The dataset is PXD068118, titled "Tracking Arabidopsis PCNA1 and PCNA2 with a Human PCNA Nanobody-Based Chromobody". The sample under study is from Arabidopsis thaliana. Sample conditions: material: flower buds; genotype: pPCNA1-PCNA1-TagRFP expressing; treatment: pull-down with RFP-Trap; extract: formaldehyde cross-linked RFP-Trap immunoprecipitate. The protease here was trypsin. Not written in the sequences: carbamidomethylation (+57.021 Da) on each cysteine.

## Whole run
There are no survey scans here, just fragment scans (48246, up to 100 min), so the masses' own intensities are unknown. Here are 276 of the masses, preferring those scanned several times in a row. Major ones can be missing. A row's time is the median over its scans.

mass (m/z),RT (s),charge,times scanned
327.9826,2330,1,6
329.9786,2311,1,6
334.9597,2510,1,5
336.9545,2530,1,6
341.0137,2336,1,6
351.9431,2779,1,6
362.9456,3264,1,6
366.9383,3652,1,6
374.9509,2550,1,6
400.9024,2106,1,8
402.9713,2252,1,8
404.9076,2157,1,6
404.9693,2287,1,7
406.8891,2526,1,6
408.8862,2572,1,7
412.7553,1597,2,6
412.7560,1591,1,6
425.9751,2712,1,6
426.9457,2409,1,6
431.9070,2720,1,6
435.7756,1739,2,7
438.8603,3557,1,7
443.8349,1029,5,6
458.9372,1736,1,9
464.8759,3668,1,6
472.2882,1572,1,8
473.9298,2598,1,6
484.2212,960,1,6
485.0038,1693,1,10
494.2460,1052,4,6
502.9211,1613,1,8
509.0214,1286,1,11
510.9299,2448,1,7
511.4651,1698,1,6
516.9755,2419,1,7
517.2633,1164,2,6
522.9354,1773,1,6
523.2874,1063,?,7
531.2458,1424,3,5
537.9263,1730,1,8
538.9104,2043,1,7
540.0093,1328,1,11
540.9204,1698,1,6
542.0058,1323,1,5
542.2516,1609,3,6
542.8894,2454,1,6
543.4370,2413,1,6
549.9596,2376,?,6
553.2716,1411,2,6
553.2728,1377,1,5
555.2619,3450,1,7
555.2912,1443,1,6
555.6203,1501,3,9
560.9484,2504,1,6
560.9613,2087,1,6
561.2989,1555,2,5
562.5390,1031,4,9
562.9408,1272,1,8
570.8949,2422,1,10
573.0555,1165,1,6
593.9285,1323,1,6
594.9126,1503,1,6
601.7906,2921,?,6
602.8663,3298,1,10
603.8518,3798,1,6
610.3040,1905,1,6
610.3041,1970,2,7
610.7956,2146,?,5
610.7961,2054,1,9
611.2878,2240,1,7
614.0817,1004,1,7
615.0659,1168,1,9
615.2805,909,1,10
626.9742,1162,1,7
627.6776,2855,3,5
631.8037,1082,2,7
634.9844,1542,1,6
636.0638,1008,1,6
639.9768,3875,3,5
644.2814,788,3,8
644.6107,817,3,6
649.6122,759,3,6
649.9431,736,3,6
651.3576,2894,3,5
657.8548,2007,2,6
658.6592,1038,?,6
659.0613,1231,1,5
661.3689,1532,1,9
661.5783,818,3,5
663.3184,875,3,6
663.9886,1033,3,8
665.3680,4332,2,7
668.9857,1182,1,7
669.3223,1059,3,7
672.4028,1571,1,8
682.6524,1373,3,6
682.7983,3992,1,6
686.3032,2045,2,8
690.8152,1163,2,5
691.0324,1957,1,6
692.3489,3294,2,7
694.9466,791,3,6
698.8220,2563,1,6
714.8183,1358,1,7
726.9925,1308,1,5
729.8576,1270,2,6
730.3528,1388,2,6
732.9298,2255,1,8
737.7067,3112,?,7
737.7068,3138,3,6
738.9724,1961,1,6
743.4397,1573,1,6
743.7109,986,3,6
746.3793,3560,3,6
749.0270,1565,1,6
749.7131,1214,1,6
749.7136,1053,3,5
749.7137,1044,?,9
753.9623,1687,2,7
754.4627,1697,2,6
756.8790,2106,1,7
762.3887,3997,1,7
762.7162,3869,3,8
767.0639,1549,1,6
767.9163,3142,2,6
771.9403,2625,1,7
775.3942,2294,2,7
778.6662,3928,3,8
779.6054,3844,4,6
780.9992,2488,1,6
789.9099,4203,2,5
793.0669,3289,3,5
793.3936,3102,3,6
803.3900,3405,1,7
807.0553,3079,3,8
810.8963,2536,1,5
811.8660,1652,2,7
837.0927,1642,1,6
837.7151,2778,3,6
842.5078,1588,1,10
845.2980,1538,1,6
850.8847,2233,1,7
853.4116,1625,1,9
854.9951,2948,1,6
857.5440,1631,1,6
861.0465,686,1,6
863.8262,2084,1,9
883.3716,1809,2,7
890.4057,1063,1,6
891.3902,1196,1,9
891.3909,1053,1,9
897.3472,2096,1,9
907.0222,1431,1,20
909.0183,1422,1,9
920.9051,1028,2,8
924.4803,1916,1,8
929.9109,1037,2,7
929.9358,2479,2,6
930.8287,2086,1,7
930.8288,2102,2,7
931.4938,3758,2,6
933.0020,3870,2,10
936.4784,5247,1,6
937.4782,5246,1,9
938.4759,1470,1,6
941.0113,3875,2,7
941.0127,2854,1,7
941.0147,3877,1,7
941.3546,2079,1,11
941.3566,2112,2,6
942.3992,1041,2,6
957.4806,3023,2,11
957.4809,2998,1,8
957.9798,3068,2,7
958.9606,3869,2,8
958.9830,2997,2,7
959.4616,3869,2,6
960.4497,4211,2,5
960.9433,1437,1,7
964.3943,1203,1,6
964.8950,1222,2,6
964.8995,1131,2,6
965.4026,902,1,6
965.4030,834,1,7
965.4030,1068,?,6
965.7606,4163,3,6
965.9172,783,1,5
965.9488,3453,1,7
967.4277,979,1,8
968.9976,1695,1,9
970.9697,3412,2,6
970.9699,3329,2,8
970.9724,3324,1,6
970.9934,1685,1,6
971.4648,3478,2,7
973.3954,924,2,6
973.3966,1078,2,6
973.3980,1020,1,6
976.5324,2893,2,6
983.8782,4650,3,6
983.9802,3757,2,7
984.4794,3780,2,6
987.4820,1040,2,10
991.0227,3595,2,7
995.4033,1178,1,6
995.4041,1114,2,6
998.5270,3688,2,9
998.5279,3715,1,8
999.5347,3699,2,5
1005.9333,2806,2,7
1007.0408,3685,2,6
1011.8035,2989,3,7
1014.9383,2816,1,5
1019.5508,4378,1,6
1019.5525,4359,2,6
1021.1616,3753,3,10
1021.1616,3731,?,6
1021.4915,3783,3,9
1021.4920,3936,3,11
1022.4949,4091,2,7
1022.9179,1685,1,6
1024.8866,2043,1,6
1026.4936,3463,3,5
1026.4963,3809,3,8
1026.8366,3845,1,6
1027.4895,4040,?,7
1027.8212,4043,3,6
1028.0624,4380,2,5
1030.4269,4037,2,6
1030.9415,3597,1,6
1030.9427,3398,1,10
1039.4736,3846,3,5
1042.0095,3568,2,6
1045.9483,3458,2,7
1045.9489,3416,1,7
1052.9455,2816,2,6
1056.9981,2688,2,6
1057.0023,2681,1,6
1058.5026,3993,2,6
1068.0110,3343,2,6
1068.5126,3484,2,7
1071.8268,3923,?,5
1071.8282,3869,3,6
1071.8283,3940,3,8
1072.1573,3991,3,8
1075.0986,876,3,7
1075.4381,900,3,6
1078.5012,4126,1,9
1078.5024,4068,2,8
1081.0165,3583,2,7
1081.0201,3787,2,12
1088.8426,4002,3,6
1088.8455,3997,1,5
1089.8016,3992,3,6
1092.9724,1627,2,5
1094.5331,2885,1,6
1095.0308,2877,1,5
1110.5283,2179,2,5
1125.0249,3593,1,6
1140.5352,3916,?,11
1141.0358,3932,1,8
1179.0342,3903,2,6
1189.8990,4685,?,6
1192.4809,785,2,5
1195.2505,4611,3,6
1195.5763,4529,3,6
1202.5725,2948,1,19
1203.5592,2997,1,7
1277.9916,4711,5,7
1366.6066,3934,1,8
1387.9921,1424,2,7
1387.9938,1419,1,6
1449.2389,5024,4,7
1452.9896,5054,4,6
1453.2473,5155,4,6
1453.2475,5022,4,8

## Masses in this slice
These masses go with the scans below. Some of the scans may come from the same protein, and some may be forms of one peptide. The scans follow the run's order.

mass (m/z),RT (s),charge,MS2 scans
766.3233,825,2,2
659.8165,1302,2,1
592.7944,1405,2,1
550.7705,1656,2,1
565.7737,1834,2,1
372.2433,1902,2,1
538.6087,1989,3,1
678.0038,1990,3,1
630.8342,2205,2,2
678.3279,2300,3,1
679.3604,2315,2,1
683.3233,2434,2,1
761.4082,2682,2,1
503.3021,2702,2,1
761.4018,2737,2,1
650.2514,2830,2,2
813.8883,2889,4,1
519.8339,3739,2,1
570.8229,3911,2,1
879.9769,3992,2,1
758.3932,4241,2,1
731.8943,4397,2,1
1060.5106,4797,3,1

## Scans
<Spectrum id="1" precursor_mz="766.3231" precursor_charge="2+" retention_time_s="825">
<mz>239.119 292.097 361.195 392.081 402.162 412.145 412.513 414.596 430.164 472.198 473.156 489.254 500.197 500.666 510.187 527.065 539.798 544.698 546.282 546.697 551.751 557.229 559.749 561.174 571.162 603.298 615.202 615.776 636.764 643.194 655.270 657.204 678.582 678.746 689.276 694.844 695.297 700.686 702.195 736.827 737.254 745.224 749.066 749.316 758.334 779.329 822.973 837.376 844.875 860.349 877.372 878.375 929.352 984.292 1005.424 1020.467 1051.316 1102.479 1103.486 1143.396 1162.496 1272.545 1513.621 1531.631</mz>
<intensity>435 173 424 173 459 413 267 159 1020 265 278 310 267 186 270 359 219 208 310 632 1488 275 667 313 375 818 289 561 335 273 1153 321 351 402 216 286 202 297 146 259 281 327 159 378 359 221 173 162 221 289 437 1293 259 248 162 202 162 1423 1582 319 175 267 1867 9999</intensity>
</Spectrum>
Rank 1: EN[Deamidated]GQPQNCGGQWR
Confidence: probable, 95%
Protein: Filaggrin-2 (FLG2, Q5D862, Homo sapiens), a common contaminant
Fragment annotation:
1531.63,precursor
1103.49,y9+i
551.75,y9^2
1102.48,y9
655.27,b6
430.16,b4
603.30,y5
615.78,y10^2
402.16,a4
877.37,y7
361.20,y2
412.15,b4-18
489.25,y3
546.28,y4
860.35,y7-17
510.19,b5-17
929.35,b8
1005.42,y8

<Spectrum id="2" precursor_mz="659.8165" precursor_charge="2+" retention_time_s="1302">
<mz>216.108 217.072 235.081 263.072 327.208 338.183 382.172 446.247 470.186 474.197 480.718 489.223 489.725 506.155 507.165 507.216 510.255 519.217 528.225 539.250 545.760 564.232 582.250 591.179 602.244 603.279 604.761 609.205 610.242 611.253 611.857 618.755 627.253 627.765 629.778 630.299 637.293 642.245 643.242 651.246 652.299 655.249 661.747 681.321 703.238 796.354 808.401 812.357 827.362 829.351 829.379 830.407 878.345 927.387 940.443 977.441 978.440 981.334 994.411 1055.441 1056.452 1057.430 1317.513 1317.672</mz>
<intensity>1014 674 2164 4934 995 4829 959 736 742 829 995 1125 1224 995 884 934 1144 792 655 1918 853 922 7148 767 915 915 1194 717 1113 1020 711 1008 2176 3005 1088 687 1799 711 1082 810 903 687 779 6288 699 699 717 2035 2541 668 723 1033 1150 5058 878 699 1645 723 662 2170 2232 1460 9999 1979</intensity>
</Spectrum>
Rank 1: no reliable match

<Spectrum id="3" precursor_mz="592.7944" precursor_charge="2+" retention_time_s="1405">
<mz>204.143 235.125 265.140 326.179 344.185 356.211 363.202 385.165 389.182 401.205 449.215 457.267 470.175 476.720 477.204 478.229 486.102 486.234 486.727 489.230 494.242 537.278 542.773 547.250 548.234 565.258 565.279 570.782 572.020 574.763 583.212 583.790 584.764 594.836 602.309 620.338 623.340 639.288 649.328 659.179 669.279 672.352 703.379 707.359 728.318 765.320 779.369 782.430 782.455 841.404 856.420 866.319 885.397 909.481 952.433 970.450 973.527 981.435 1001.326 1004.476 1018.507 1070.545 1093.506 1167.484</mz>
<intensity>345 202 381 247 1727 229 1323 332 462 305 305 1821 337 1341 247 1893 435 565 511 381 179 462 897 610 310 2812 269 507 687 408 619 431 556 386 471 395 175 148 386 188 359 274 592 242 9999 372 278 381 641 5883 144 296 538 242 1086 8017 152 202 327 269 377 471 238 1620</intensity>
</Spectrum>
Rank 1: TIEIYSN[Deamidated]STR
Confidence: confident, 99%
Protein: Replication factor C subunit 2 (RFC2, Q9CAM7)
Fragment annotation:
728.32,y6
970.45,y8
841.40,y7
565.26,y5
478.23,y4
457.27,b4
344.19,b3
476.72,y8-18^2
363.20,y3
952.43,y8-18
547.25,y5-18
602.31,b5-18
583.79,precursor-18^2
620.34,b5
548.23,y5-17
707.36,b6

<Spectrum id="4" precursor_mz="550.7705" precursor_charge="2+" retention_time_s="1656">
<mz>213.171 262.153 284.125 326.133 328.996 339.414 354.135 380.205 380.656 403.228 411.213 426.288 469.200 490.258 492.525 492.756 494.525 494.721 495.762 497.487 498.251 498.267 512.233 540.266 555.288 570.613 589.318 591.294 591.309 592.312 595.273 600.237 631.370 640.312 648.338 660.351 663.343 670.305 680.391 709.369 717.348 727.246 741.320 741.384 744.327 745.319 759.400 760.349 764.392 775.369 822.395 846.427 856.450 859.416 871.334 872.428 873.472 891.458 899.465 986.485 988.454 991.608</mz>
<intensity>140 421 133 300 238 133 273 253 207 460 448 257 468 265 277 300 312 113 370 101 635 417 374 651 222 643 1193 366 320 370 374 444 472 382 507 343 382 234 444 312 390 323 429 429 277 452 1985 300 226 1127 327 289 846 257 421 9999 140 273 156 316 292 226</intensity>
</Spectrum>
Rank 1: IDPN[Deamidated]AWVER
Confidence: probable, 95%
Protein: Beta-galactosidase (lacZ, P00722, Escherichia coli)
Fragment annotation:
872.43,y7
589.32,y4
775.37,y6
403.23,y3
512.23,b5
660.35,y5
284.13,int(PN[Deamidated]A)

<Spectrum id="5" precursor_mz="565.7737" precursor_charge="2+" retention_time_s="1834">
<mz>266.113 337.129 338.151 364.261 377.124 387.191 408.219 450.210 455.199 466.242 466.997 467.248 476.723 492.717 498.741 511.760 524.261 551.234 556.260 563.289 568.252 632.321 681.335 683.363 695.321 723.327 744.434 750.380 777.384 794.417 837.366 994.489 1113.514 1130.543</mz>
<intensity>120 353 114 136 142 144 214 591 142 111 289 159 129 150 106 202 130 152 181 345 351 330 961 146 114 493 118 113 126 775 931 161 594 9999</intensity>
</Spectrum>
Rank 1: [Acetyl]-MLYLCNFK
Confidence: probable, 95%
Protein: FAD-binding Berberine family protein (ATBBE23, A0A1P8BBH9)
Fragment annotation:
1130.54,precursor
681.34,y5
837.37,b6
450.21,b3
723.33,b5
568.25,y4
563.29,b4
408.22,y3
551.23,y4-17
695.32,a5

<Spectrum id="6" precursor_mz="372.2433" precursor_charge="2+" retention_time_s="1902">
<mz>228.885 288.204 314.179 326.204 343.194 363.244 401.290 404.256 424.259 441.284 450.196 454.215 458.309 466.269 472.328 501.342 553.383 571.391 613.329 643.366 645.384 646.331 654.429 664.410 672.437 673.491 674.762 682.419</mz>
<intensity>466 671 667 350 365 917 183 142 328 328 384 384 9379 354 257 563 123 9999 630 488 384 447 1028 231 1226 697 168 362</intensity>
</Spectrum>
Rank 1: ATVALLR
Confidence: confident, 99%
Protein: Iron-sulfur protein required for NADH dehydrogenase, mitochondrial (INDH, O49472)
Fragment annotation:
571.39,y5
672.44,y6
654.43,y6-18
363.24,precursor-18^2
288.20,y2
343.19,b4
472.33,y4
401.29,y3

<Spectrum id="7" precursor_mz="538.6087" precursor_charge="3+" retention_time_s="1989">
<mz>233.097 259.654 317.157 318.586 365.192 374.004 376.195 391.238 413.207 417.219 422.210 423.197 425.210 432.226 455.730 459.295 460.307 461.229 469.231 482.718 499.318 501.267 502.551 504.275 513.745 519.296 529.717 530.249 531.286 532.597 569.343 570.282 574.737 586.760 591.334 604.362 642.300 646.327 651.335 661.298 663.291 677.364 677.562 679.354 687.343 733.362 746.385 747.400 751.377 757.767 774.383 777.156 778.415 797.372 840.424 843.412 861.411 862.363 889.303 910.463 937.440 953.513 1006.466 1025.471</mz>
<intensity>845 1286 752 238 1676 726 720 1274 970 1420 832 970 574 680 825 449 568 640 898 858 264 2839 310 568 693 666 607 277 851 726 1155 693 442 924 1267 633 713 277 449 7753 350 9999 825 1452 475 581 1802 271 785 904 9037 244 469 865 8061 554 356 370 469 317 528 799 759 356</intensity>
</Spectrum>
Rank 1: no reliable match

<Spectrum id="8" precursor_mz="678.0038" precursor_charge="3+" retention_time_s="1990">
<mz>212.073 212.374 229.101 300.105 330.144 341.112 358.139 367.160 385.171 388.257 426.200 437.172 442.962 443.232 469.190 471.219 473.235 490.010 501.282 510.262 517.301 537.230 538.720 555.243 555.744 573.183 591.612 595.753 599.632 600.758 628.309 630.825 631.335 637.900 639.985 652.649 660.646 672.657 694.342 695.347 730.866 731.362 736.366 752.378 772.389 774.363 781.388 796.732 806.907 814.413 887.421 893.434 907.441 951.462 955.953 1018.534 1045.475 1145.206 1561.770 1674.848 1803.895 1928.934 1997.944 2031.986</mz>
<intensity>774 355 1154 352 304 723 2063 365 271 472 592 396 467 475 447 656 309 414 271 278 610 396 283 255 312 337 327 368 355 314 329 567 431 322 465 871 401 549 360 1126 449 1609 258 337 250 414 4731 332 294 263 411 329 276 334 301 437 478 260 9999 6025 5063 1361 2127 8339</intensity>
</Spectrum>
Rank 1: NNEITAEEITERDEGALK
Confidence: confident, 99%
Protein: Nucleosome assembly protein 1;2 (NAP1;2, Q9ZUP3)
Fragment annotation:
1561.77,y14
2031.99,precursor
1674.85,y15
1803.90,y16
781.39,y14^2
358.14,b3
695.35,y12^2
341.11,b3-17
471.22,b4
517.30,y5
630.83,y11^2
388.26,y4
639.99,y17^3
730.87,y13^2
330.14,a3
555.24,b5-17
772.39,y14-18^2

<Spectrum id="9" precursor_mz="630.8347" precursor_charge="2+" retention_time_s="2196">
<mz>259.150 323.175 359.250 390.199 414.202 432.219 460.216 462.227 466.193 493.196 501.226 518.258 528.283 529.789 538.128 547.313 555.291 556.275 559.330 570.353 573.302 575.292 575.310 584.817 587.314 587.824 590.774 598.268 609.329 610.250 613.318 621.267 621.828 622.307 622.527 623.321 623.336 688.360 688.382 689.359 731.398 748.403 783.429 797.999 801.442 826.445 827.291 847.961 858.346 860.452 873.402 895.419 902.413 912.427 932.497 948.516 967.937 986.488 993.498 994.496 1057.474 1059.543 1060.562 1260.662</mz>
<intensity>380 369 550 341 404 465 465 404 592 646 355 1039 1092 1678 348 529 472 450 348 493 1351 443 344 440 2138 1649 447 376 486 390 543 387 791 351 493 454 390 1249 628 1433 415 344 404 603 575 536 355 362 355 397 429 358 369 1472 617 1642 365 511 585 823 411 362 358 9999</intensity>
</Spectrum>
Rank 1: SPQFLGLQN[Deamidated]QK
Confidence: likely, 70%
Alternatives: SPQFLGLQNQ[Deamidated]K - unlikely, 25%
The peaks do not settle the modification site.
Protein: Subtilisin-like protease SBT1.6 (SBT1.6, O49607)
Fragment annotation (top candidate):
1260.66,precursor
587.31,y10^2
948.52,y8
573.30,b5
688.36,y6
518.26,y4
621.83,precursor-18^2
801.44,y7
986.49,b9
555.29,b5-18
460.22,b4
556.28,b5-17
1059.54,y9-17
501.23,y4-17
390.20,y3

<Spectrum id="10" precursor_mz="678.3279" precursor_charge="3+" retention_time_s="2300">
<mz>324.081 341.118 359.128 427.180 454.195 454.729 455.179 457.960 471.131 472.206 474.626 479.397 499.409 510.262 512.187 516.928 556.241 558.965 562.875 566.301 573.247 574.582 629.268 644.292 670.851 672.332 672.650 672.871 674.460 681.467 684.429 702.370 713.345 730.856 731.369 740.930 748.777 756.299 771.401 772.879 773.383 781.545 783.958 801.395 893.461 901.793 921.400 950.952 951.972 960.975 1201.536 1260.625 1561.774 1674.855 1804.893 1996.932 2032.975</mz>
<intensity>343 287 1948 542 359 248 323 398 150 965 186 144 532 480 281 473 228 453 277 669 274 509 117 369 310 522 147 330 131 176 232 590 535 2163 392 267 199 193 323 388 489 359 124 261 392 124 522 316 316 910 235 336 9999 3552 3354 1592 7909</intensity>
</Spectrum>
Relative to scan 8, the neutral mass is about 0.97 Da heavier. The peaks in common include that scan's y13^2, y14 and y15.
Rank 1: NN[Deamidated]EITAEEITERDEGALK
Confidence: likely, 65%
Alternatives: N[Deamidated]NEITAEEITERDEGALK - unlikely, 15%
The peaks do not settle the modification site.
Protein: Nucleosome assembly protein 1;2 (NAP1;2, Q9ZUP3), if the peptide is right
Fragment annotation (top candidate):
1561.77,y14
2032.98,precursor
1674.86,y15
730.86,y13^2
472.21,b4
566.30,y10^2
672.33,precursor-18^3
773.38,y14-17^2+i
893.46,y16-18^2
772.88,y14-17^2
644.29,b6
454.20,b4-18
1260.63,y11
455.18,b4-17
771.40,y7-17
950.95,y17-18^2
573.25,b5
756.30,b7-17
672.65,precursor-17^3

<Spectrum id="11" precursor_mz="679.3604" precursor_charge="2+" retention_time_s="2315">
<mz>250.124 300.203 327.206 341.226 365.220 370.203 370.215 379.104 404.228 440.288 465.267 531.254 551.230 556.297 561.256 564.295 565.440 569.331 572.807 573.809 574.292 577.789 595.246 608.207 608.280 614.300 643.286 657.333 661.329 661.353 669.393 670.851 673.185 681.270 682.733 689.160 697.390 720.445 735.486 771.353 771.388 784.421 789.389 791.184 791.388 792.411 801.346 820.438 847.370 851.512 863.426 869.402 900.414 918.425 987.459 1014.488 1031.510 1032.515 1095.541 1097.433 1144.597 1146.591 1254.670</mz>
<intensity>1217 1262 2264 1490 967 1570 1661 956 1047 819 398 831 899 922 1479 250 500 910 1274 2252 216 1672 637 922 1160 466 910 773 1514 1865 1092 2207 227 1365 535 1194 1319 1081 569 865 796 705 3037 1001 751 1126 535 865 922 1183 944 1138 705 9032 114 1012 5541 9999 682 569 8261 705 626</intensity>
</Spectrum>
Rank 1: NVIIEQSW[Oxidation]GAPK
Confidence: possible, 55%
Alternatives: NVIIEQSWGAP[Oxidation]K - unlikely, 15%
The peaks do not settle the modification site.
Protein: Chaperonin CPN60-like 1, mitochondrial (At2g33210, Q8L7B5), if the peptide is right
Fragment annotation (top candidate):
918.43,y8
1144.60,y10
1031.51,y9
789.39,y7
327.21,b3
670.85,precursor-17^2
661.33,y6
697.39,b6
572.81,y10^2
669.39,a6
1014.49,y9-17
569.33,b5
440.29,b4
771.39,y7-18
784.42,b7
900.41,y8-18
564.30,y10-17^2
574.29,y5

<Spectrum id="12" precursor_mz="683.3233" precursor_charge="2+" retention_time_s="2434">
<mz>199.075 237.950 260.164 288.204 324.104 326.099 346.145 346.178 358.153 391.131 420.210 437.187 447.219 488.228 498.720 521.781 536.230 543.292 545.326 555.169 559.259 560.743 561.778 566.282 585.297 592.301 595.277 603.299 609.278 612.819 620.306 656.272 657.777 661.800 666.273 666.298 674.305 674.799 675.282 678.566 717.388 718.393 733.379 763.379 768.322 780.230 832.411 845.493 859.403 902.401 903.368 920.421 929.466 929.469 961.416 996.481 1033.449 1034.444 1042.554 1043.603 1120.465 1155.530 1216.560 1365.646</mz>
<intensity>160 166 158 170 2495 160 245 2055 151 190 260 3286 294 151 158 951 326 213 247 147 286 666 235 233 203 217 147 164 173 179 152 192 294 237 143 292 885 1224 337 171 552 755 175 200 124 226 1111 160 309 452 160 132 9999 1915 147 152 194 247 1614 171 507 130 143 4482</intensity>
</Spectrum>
Rank 1: YCLPN[Deamidated]GDSGIIR
Confidence: likely, 65%
Protein: Coatomer subunit alpha-1 (At1g62020, Q94A40) (or a close relative), if the peptide is right
Fragment annotation:
1365.65,precursor
437.19,b3
324.10,b2
929.47,y9
1042.55,y10
832.41,y8
521.78,y10^2
717.39,y7
288.20,y2

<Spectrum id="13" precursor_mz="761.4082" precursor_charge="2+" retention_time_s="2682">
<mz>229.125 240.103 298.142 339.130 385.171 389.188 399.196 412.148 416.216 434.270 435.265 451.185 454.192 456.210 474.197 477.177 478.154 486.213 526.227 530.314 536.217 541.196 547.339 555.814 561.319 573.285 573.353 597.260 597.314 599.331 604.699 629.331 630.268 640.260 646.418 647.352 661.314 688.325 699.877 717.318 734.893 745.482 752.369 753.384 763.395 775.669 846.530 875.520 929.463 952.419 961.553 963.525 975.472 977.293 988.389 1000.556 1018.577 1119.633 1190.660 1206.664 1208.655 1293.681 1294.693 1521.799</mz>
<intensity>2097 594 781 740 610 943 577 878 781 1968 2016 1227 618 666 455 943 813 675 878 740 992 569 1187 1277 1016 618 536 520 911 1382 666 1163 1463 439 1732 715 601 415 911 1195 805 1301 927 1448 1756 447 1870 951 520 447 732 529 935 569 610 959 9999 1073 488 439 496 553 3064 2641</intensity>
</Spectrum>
Rank 1: DLSSTGDTVVISVTK
Confidence: likely, 75%
Fragment annotation:
1018.58,y10
1521.80,precursor
846.53,y8
646.42,y6
745.48,y7
547.34,y5
1119.63,y11
1000.56,y10-18
975.47,b10
298.14,b3-18
530.31,y5-17
961.55,y9
647.35,y13^2
486.21,b5-18
385.17,b4-18
1293.68,y13
1206.66,y12

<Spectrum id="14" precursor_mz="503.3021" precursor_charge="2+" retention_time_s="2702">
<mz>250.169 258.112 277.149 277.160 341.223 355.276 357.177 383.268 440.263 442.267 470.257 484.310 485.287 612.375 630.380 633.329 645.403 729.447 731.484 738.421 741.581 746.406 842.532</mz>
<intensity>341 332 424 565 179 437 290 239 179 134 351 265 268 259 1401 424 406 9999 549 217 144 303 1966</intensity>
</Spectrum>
Rank 1: YIVQEIIK
Confidence: confident, 98%
Protein: Replication factor C subunit 3 (RFC3, Q8VXX4)
Fragment annotation:
729.45,y6
842.53,y7
630.38,y5
470.26,int(IVQE)
746.41,b6
357.18,int(VQE)
484.31,y4-18
612.38,y5-18

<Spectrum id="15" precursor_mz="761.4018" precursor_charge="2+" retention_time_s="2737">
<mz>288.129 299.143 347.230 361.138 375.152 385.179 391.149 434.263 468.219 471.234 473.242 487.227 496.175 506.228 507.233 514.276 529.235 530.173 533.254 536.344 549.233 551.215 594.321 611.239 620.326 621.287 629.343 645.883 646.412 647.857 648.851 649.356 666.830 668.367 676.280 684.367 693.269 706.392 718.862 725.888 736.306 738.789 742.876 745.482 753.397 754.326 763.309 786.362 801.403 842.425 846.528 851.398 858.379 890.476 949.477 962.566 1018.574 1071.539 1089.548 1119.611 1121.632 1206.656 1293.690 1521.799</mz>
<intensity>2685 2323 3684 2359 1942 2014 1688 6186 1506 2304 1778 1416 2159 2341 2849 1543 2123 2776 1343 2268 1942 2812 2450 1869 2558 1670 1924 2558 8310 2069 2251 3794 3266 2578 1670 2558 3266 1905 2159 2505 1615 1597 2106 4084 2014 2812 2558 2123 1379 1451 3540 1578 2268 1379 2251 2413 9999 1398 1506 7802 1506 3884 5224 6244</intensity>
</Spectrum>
Rank 1: DLSSTGDTVVISVTK
Confidence: likely, 75%
Fragment annotation:
1018.57,y10
646.41,y6
1119.61,y11
1521.80,precursor
434.26,y4
1293.69,y13
745.48,y7
1206.66,y12
347.23,y3
846.53,y8
361.14,int(STGD)
858.38,b9-18
375.15,int(TGDT)
676.28,b7

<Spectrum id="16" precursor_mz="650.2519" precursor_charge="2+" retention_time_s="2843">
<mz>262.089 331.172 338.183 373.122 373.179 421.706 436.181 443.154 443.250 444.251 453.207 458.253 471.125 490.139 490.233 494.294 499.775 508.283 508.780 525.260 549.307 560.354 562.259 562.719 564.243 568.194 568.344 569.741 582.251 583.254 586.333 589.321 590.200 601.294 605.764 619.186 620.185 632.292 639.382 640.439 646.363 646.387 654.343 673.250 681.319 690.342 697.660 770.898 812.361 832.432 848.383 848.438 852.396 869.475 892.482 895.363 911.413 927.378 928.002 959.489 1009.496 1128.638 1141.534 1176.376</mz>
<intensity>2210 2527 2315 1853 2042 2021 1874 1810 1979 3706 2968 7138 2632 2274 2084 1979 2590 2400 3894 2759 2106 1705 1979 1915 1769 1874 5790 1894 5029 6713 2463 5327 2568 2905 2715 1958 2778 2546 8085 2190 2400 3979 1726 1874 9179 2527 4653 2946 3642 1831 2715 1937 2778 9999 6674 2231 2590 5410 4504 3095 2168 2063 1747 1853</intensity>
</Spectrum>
Rank 1: NM[Oxidation]Q[Ammonia-loss]DMVEDYR
Confidence: possible, 55%
Alternatives: N[Ammonia-loss]M[Oxidation]QDMVEDYR - unlikely, 20%
The peaks do not settle the modification site.
Protein: Keratin, type II cytoskeletal 1 (KRT1, P04264, Homo sapiens) (or a close relative), a common contaminant, if the peptide is right
Fragment annotation (top candidate):
681.32,y5
927.38,y7
582.25,y4
812.36,y6
453.21,y3
471.13,b4-17
338.18,y2
262.09,b2
619.19,b5
436.18,y3-17
373.12,b3
564.24,y4-18

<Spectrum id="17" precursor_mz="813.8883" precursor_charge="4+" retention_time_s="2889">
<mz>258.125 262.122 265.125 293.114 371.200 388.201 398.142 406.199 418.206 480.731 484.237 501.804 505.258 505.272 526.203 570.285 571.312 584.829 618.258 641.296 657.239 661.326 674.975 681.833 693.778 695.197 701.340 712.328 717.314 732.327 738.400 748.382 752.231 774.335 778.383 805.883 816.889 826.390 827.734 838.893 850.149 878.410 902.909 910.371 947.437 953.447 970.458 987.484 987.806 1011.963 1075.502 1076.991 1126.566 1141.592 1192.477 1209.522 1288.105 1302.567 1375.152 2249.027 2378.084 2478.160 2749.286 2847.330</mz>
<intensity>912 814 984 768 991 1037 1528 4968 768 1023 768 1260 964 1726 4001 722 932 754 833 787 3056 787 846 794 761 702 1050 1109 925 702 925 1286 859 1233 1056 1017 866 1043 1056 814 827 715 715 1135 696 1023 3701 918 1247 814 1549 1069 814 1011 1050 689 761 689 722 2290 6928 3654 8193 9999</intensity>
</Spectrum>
Rank 1: YEIVN[Deamidated]GVVEVEGAAEEVKSEQGEDKSAEEK
Confidence: likely, 65%
Alternatives: YEIVNGVVEVEGAAEEVKSEQGEDKSAEEK at M+1 - unlikely, 10%
Deamidation and a 13C precursor both add about 1 Da.
Protein: Nucleosome assembly protein 1;2 (NAP1;2, Q9ZUP3), if the peptide is right
Fragment annotation (top candidate):
2847.33,y27
2378.08,y22
406.20,b3
2249.03,y21
505.27,b4
1075.50,y20^2
826.39,y23^3
987.48,y28^3
293.11,b2
878.41,y25^3
902.91,y16-17^2

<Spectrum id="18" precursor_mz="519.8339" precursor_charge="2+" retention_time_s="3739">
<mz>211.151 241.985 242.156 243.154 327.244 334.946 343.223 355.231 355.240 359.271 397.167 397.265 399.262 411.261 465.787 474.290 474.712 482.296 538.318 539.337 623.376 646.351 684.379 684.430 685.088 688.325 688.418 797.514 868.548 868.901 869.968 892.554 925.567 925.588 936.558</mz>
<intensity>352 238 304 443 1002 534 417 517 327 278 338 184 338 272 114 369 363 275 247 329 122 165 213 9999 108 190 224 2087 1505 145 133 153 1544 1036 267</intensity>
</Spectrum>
Rank 1: AVALVLPN[Deamidated]LK
Confidence: unlikely, 35%
Protein: Glyceraldehyde-3-phosphate dehydrogenase GAPA1, chloroplastic (GAPA1, P25856) (or a close relative), if the peptide is right
Fragment annotation:
684.43,y6
797.51,y7
868.55,y8
355.23,b4
399.26,y7^2
892.55,b9

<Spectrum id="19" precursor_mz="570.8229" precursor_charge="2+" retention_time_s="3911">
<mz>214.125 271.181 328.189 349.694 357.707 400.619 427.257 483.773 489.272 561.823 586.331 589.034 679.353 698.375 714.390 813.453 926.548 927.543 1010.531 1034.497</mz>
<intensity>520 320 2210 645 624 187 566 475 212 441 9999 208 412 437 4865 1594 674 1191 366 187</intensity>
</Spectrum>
Rank 1: unidentified

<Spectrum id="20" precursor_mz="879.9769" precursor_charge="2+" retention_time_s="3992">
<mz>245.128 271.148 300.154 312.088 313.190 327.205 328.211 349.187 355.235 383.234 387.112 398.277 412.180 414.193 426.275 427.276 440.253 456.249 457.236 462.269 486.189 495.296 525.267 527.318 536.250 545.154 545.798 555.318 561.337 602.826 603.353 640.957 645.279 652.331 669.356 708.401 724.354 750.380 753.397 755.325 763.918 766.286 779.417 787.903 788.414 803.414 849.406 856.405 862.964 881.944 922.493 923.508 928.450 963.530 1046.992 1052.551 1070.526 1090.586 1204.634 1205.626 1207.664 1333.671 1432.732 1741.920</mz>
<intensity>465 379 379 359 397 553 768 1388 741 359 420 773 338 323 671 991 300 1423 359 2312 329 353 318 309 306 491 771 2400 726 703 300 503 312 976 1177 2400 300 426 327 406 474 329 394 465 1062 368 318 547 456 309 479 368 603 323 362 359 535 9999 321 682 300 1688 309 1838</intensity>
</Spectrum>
Rank 1: not identified

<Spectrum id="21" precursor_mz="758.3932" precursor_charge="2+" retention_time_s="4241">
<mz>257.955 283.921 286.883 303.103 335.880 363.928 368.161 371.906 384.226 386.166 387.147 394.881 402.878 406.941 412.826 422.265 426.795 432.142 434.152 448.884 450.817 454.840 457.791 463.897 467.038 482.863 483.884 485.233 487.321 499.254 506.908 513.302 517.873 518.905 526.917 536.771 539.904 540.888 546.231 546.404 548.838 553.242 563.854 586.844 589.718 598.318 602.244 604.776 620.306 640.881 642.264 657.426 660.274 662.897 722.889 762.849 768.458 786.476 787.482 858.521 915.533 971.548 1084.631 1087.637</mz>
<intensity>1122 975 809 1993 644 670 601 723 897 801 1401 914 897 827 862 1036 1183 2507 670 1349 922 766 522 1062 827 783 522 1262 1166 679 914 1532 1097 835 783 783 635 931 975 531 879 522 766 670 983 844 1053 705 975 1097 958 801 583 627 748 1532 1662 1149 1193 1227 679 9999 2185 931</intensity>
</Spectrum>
Rank 1: [Acetyl]-MEEIGGAEAVINLK
Confidence: confident, 99%
Protein: Uncharacterized protein (AXX17_At2g42160, A0A178VN90)
Fragment annotation:
971.55,y10
432.14,b3
1084.63,y11
303.10,b2
768.46,y7-18
487.32,y4
786.48,y7
602.24,b5
657.43,y6

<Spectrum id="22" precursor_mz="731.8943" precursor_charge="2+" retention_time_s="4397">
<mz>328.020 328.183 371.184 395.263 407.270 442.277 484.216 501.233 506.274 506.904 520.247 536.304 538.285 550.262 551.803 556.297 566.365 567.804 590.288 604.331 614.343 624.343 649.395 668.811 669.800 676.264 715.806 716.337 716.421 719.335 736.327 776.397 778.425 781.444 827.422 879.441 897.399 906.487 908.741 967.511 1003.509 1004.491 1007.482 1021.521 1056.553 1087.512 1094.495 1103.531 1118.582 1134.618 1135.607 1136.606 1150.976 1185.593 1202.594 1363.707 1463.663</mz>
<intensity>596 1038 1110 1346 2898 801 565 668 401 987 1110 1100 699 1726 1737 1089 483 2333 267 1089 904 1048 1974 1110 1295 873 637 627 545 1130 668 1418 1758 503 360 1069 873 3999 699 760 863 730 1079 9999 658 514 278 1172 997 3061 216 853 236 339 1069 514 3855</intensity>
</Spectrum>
Rank 1: VDLLN[Deamidated]QEIEFLK at M+1
Confidence: probable, 90%
Protein: Keratin, type II cytoskeletal 2 epidermal (KRT2, P35908, Homo sapiens) (or a close relative), a common contaminant
Fragment annotation:
1021.52,y8
906.49,y7
1134.62,y9
407.27,y3
567.80,y9^2
649.40,y5
778.43,y6
536.30,y4
556.30,b5
1202.59,b10
624.34,y10^2
328.18,b3
1003.51,y8-18
1004.49,y8-17
538.29,b5-18

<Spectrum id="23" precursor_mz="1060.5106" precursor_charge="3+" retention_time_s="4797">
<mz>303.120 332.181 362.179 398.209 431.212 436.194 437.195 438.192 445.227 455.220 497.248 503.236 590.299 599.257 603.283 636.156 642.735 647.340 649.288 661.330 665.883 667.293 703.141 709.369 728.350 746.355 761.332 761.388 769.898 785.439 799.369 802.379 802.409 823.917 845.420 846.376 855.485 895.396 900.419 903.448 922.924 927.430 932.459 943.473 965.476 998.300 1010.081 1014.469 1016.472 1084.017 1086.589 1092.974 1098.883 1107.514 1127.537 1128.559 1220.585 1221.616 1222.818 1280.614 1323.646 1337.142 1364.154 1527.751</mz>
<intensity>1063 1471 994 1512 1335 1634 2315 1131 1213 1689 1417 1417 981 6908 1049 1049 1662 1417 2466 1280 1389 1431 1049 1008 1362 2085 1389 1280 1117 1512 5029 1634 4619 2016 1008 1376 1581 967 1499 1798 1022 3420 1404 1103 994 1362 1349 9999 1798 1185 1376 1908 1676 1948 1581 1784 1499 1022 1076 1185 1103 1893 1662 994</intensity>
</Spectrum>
Rank 1: GAGPATFSISSMLTITESDWLSQSLYTCR
Confidence: probable, 90%
Fragment annotation:
1014.47,y8
599.26,y4
799.37,y6
802.41,b9
927.43,y7
1107.51,b12
455.22,b6
436.19,y3
1127.54,y9
1220.59,b13
431.21,int(ITES)
445.23,int(TITE)
1280.61,y22-18^2

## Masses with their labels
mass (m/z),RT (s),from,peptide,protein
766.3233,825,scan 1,EN[Deamidated]GQPQNCGGQWR,"FLG2 of Homo sapiens, a contaminant"
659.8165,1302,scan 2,unassigned,-
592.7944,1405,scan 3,TIEIYSN[Deamidated]STR,RFC2
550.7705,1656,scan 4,IDPN[Deamidated]AWVER,lacZ
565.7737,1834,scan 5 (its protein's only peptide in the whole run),[Acetyl]-MLYLCNFK,ATBBE23 (rests on one peptide)
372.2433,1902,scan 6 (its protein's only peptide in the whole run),ATVALLR,INDH (rests on one peptide)
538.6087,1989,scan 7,unassigned,-
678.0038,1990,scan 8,NNEITAEEITERDEGALK,NAP1;2
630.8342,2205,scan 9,SPQFLGLQN[Deamidated]QK (site uncertain),SBT1.6
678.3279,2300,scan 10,NN[Deamidated]EITAEEITERDEGALK (uncertain),"NAP1;2, if the peptide is right"
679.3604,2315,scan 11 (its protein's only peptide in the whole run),NVIIEQSW[Oxidation]GAPK (uncertain),"At2g33210, if the peptide is right (rests on one peptide)"
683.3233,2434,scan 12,YCLPN[Deamidated]GDSGIIR (uncertain),"At1g62020 (or a close relative), if the peptide is right"
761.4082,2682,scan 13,DLSSTGDTVVISVTK (uncertain),-
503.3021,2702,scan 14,YIVQEIIK,RFC3
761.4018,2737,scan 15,DLSSTGDTVVISVTK (uncertain),-
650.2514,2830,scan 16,NM[Oxidation]Q[Ammonia-loss]DMVEDYR (uncertain),"KRT1 of Homo sapiens (or a close relative), a contaminant, if the peptide is right"
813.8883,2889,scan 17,YEIVN[Deamidated]GVVEVEGAAEEVKSEQGEDKSAEEK (uncertain),"NAP1;2, if the peptide is right"
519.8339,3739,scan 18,AVALVLPN[Deamidated]LK (only a guess),"GAPA1 (or a close relative), if the peptide is right"
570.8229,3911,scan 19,unassigned,-
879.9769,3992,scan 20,unassigned,-
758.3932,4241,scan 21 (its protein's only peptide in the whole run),[Acetyl]-MEEIGGAEAVINLK,Uncharacterized protein (A0A178VN90) (rests on one peptide)
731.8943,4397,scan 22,VDLLN[Deamidated]QEIEFLK at M+1,"KRT2 of Homo sapiens (or a close relative), a contaminant"
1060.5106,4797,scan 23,GAGPATFSISSMLTITESDWLSQSLYTCR,-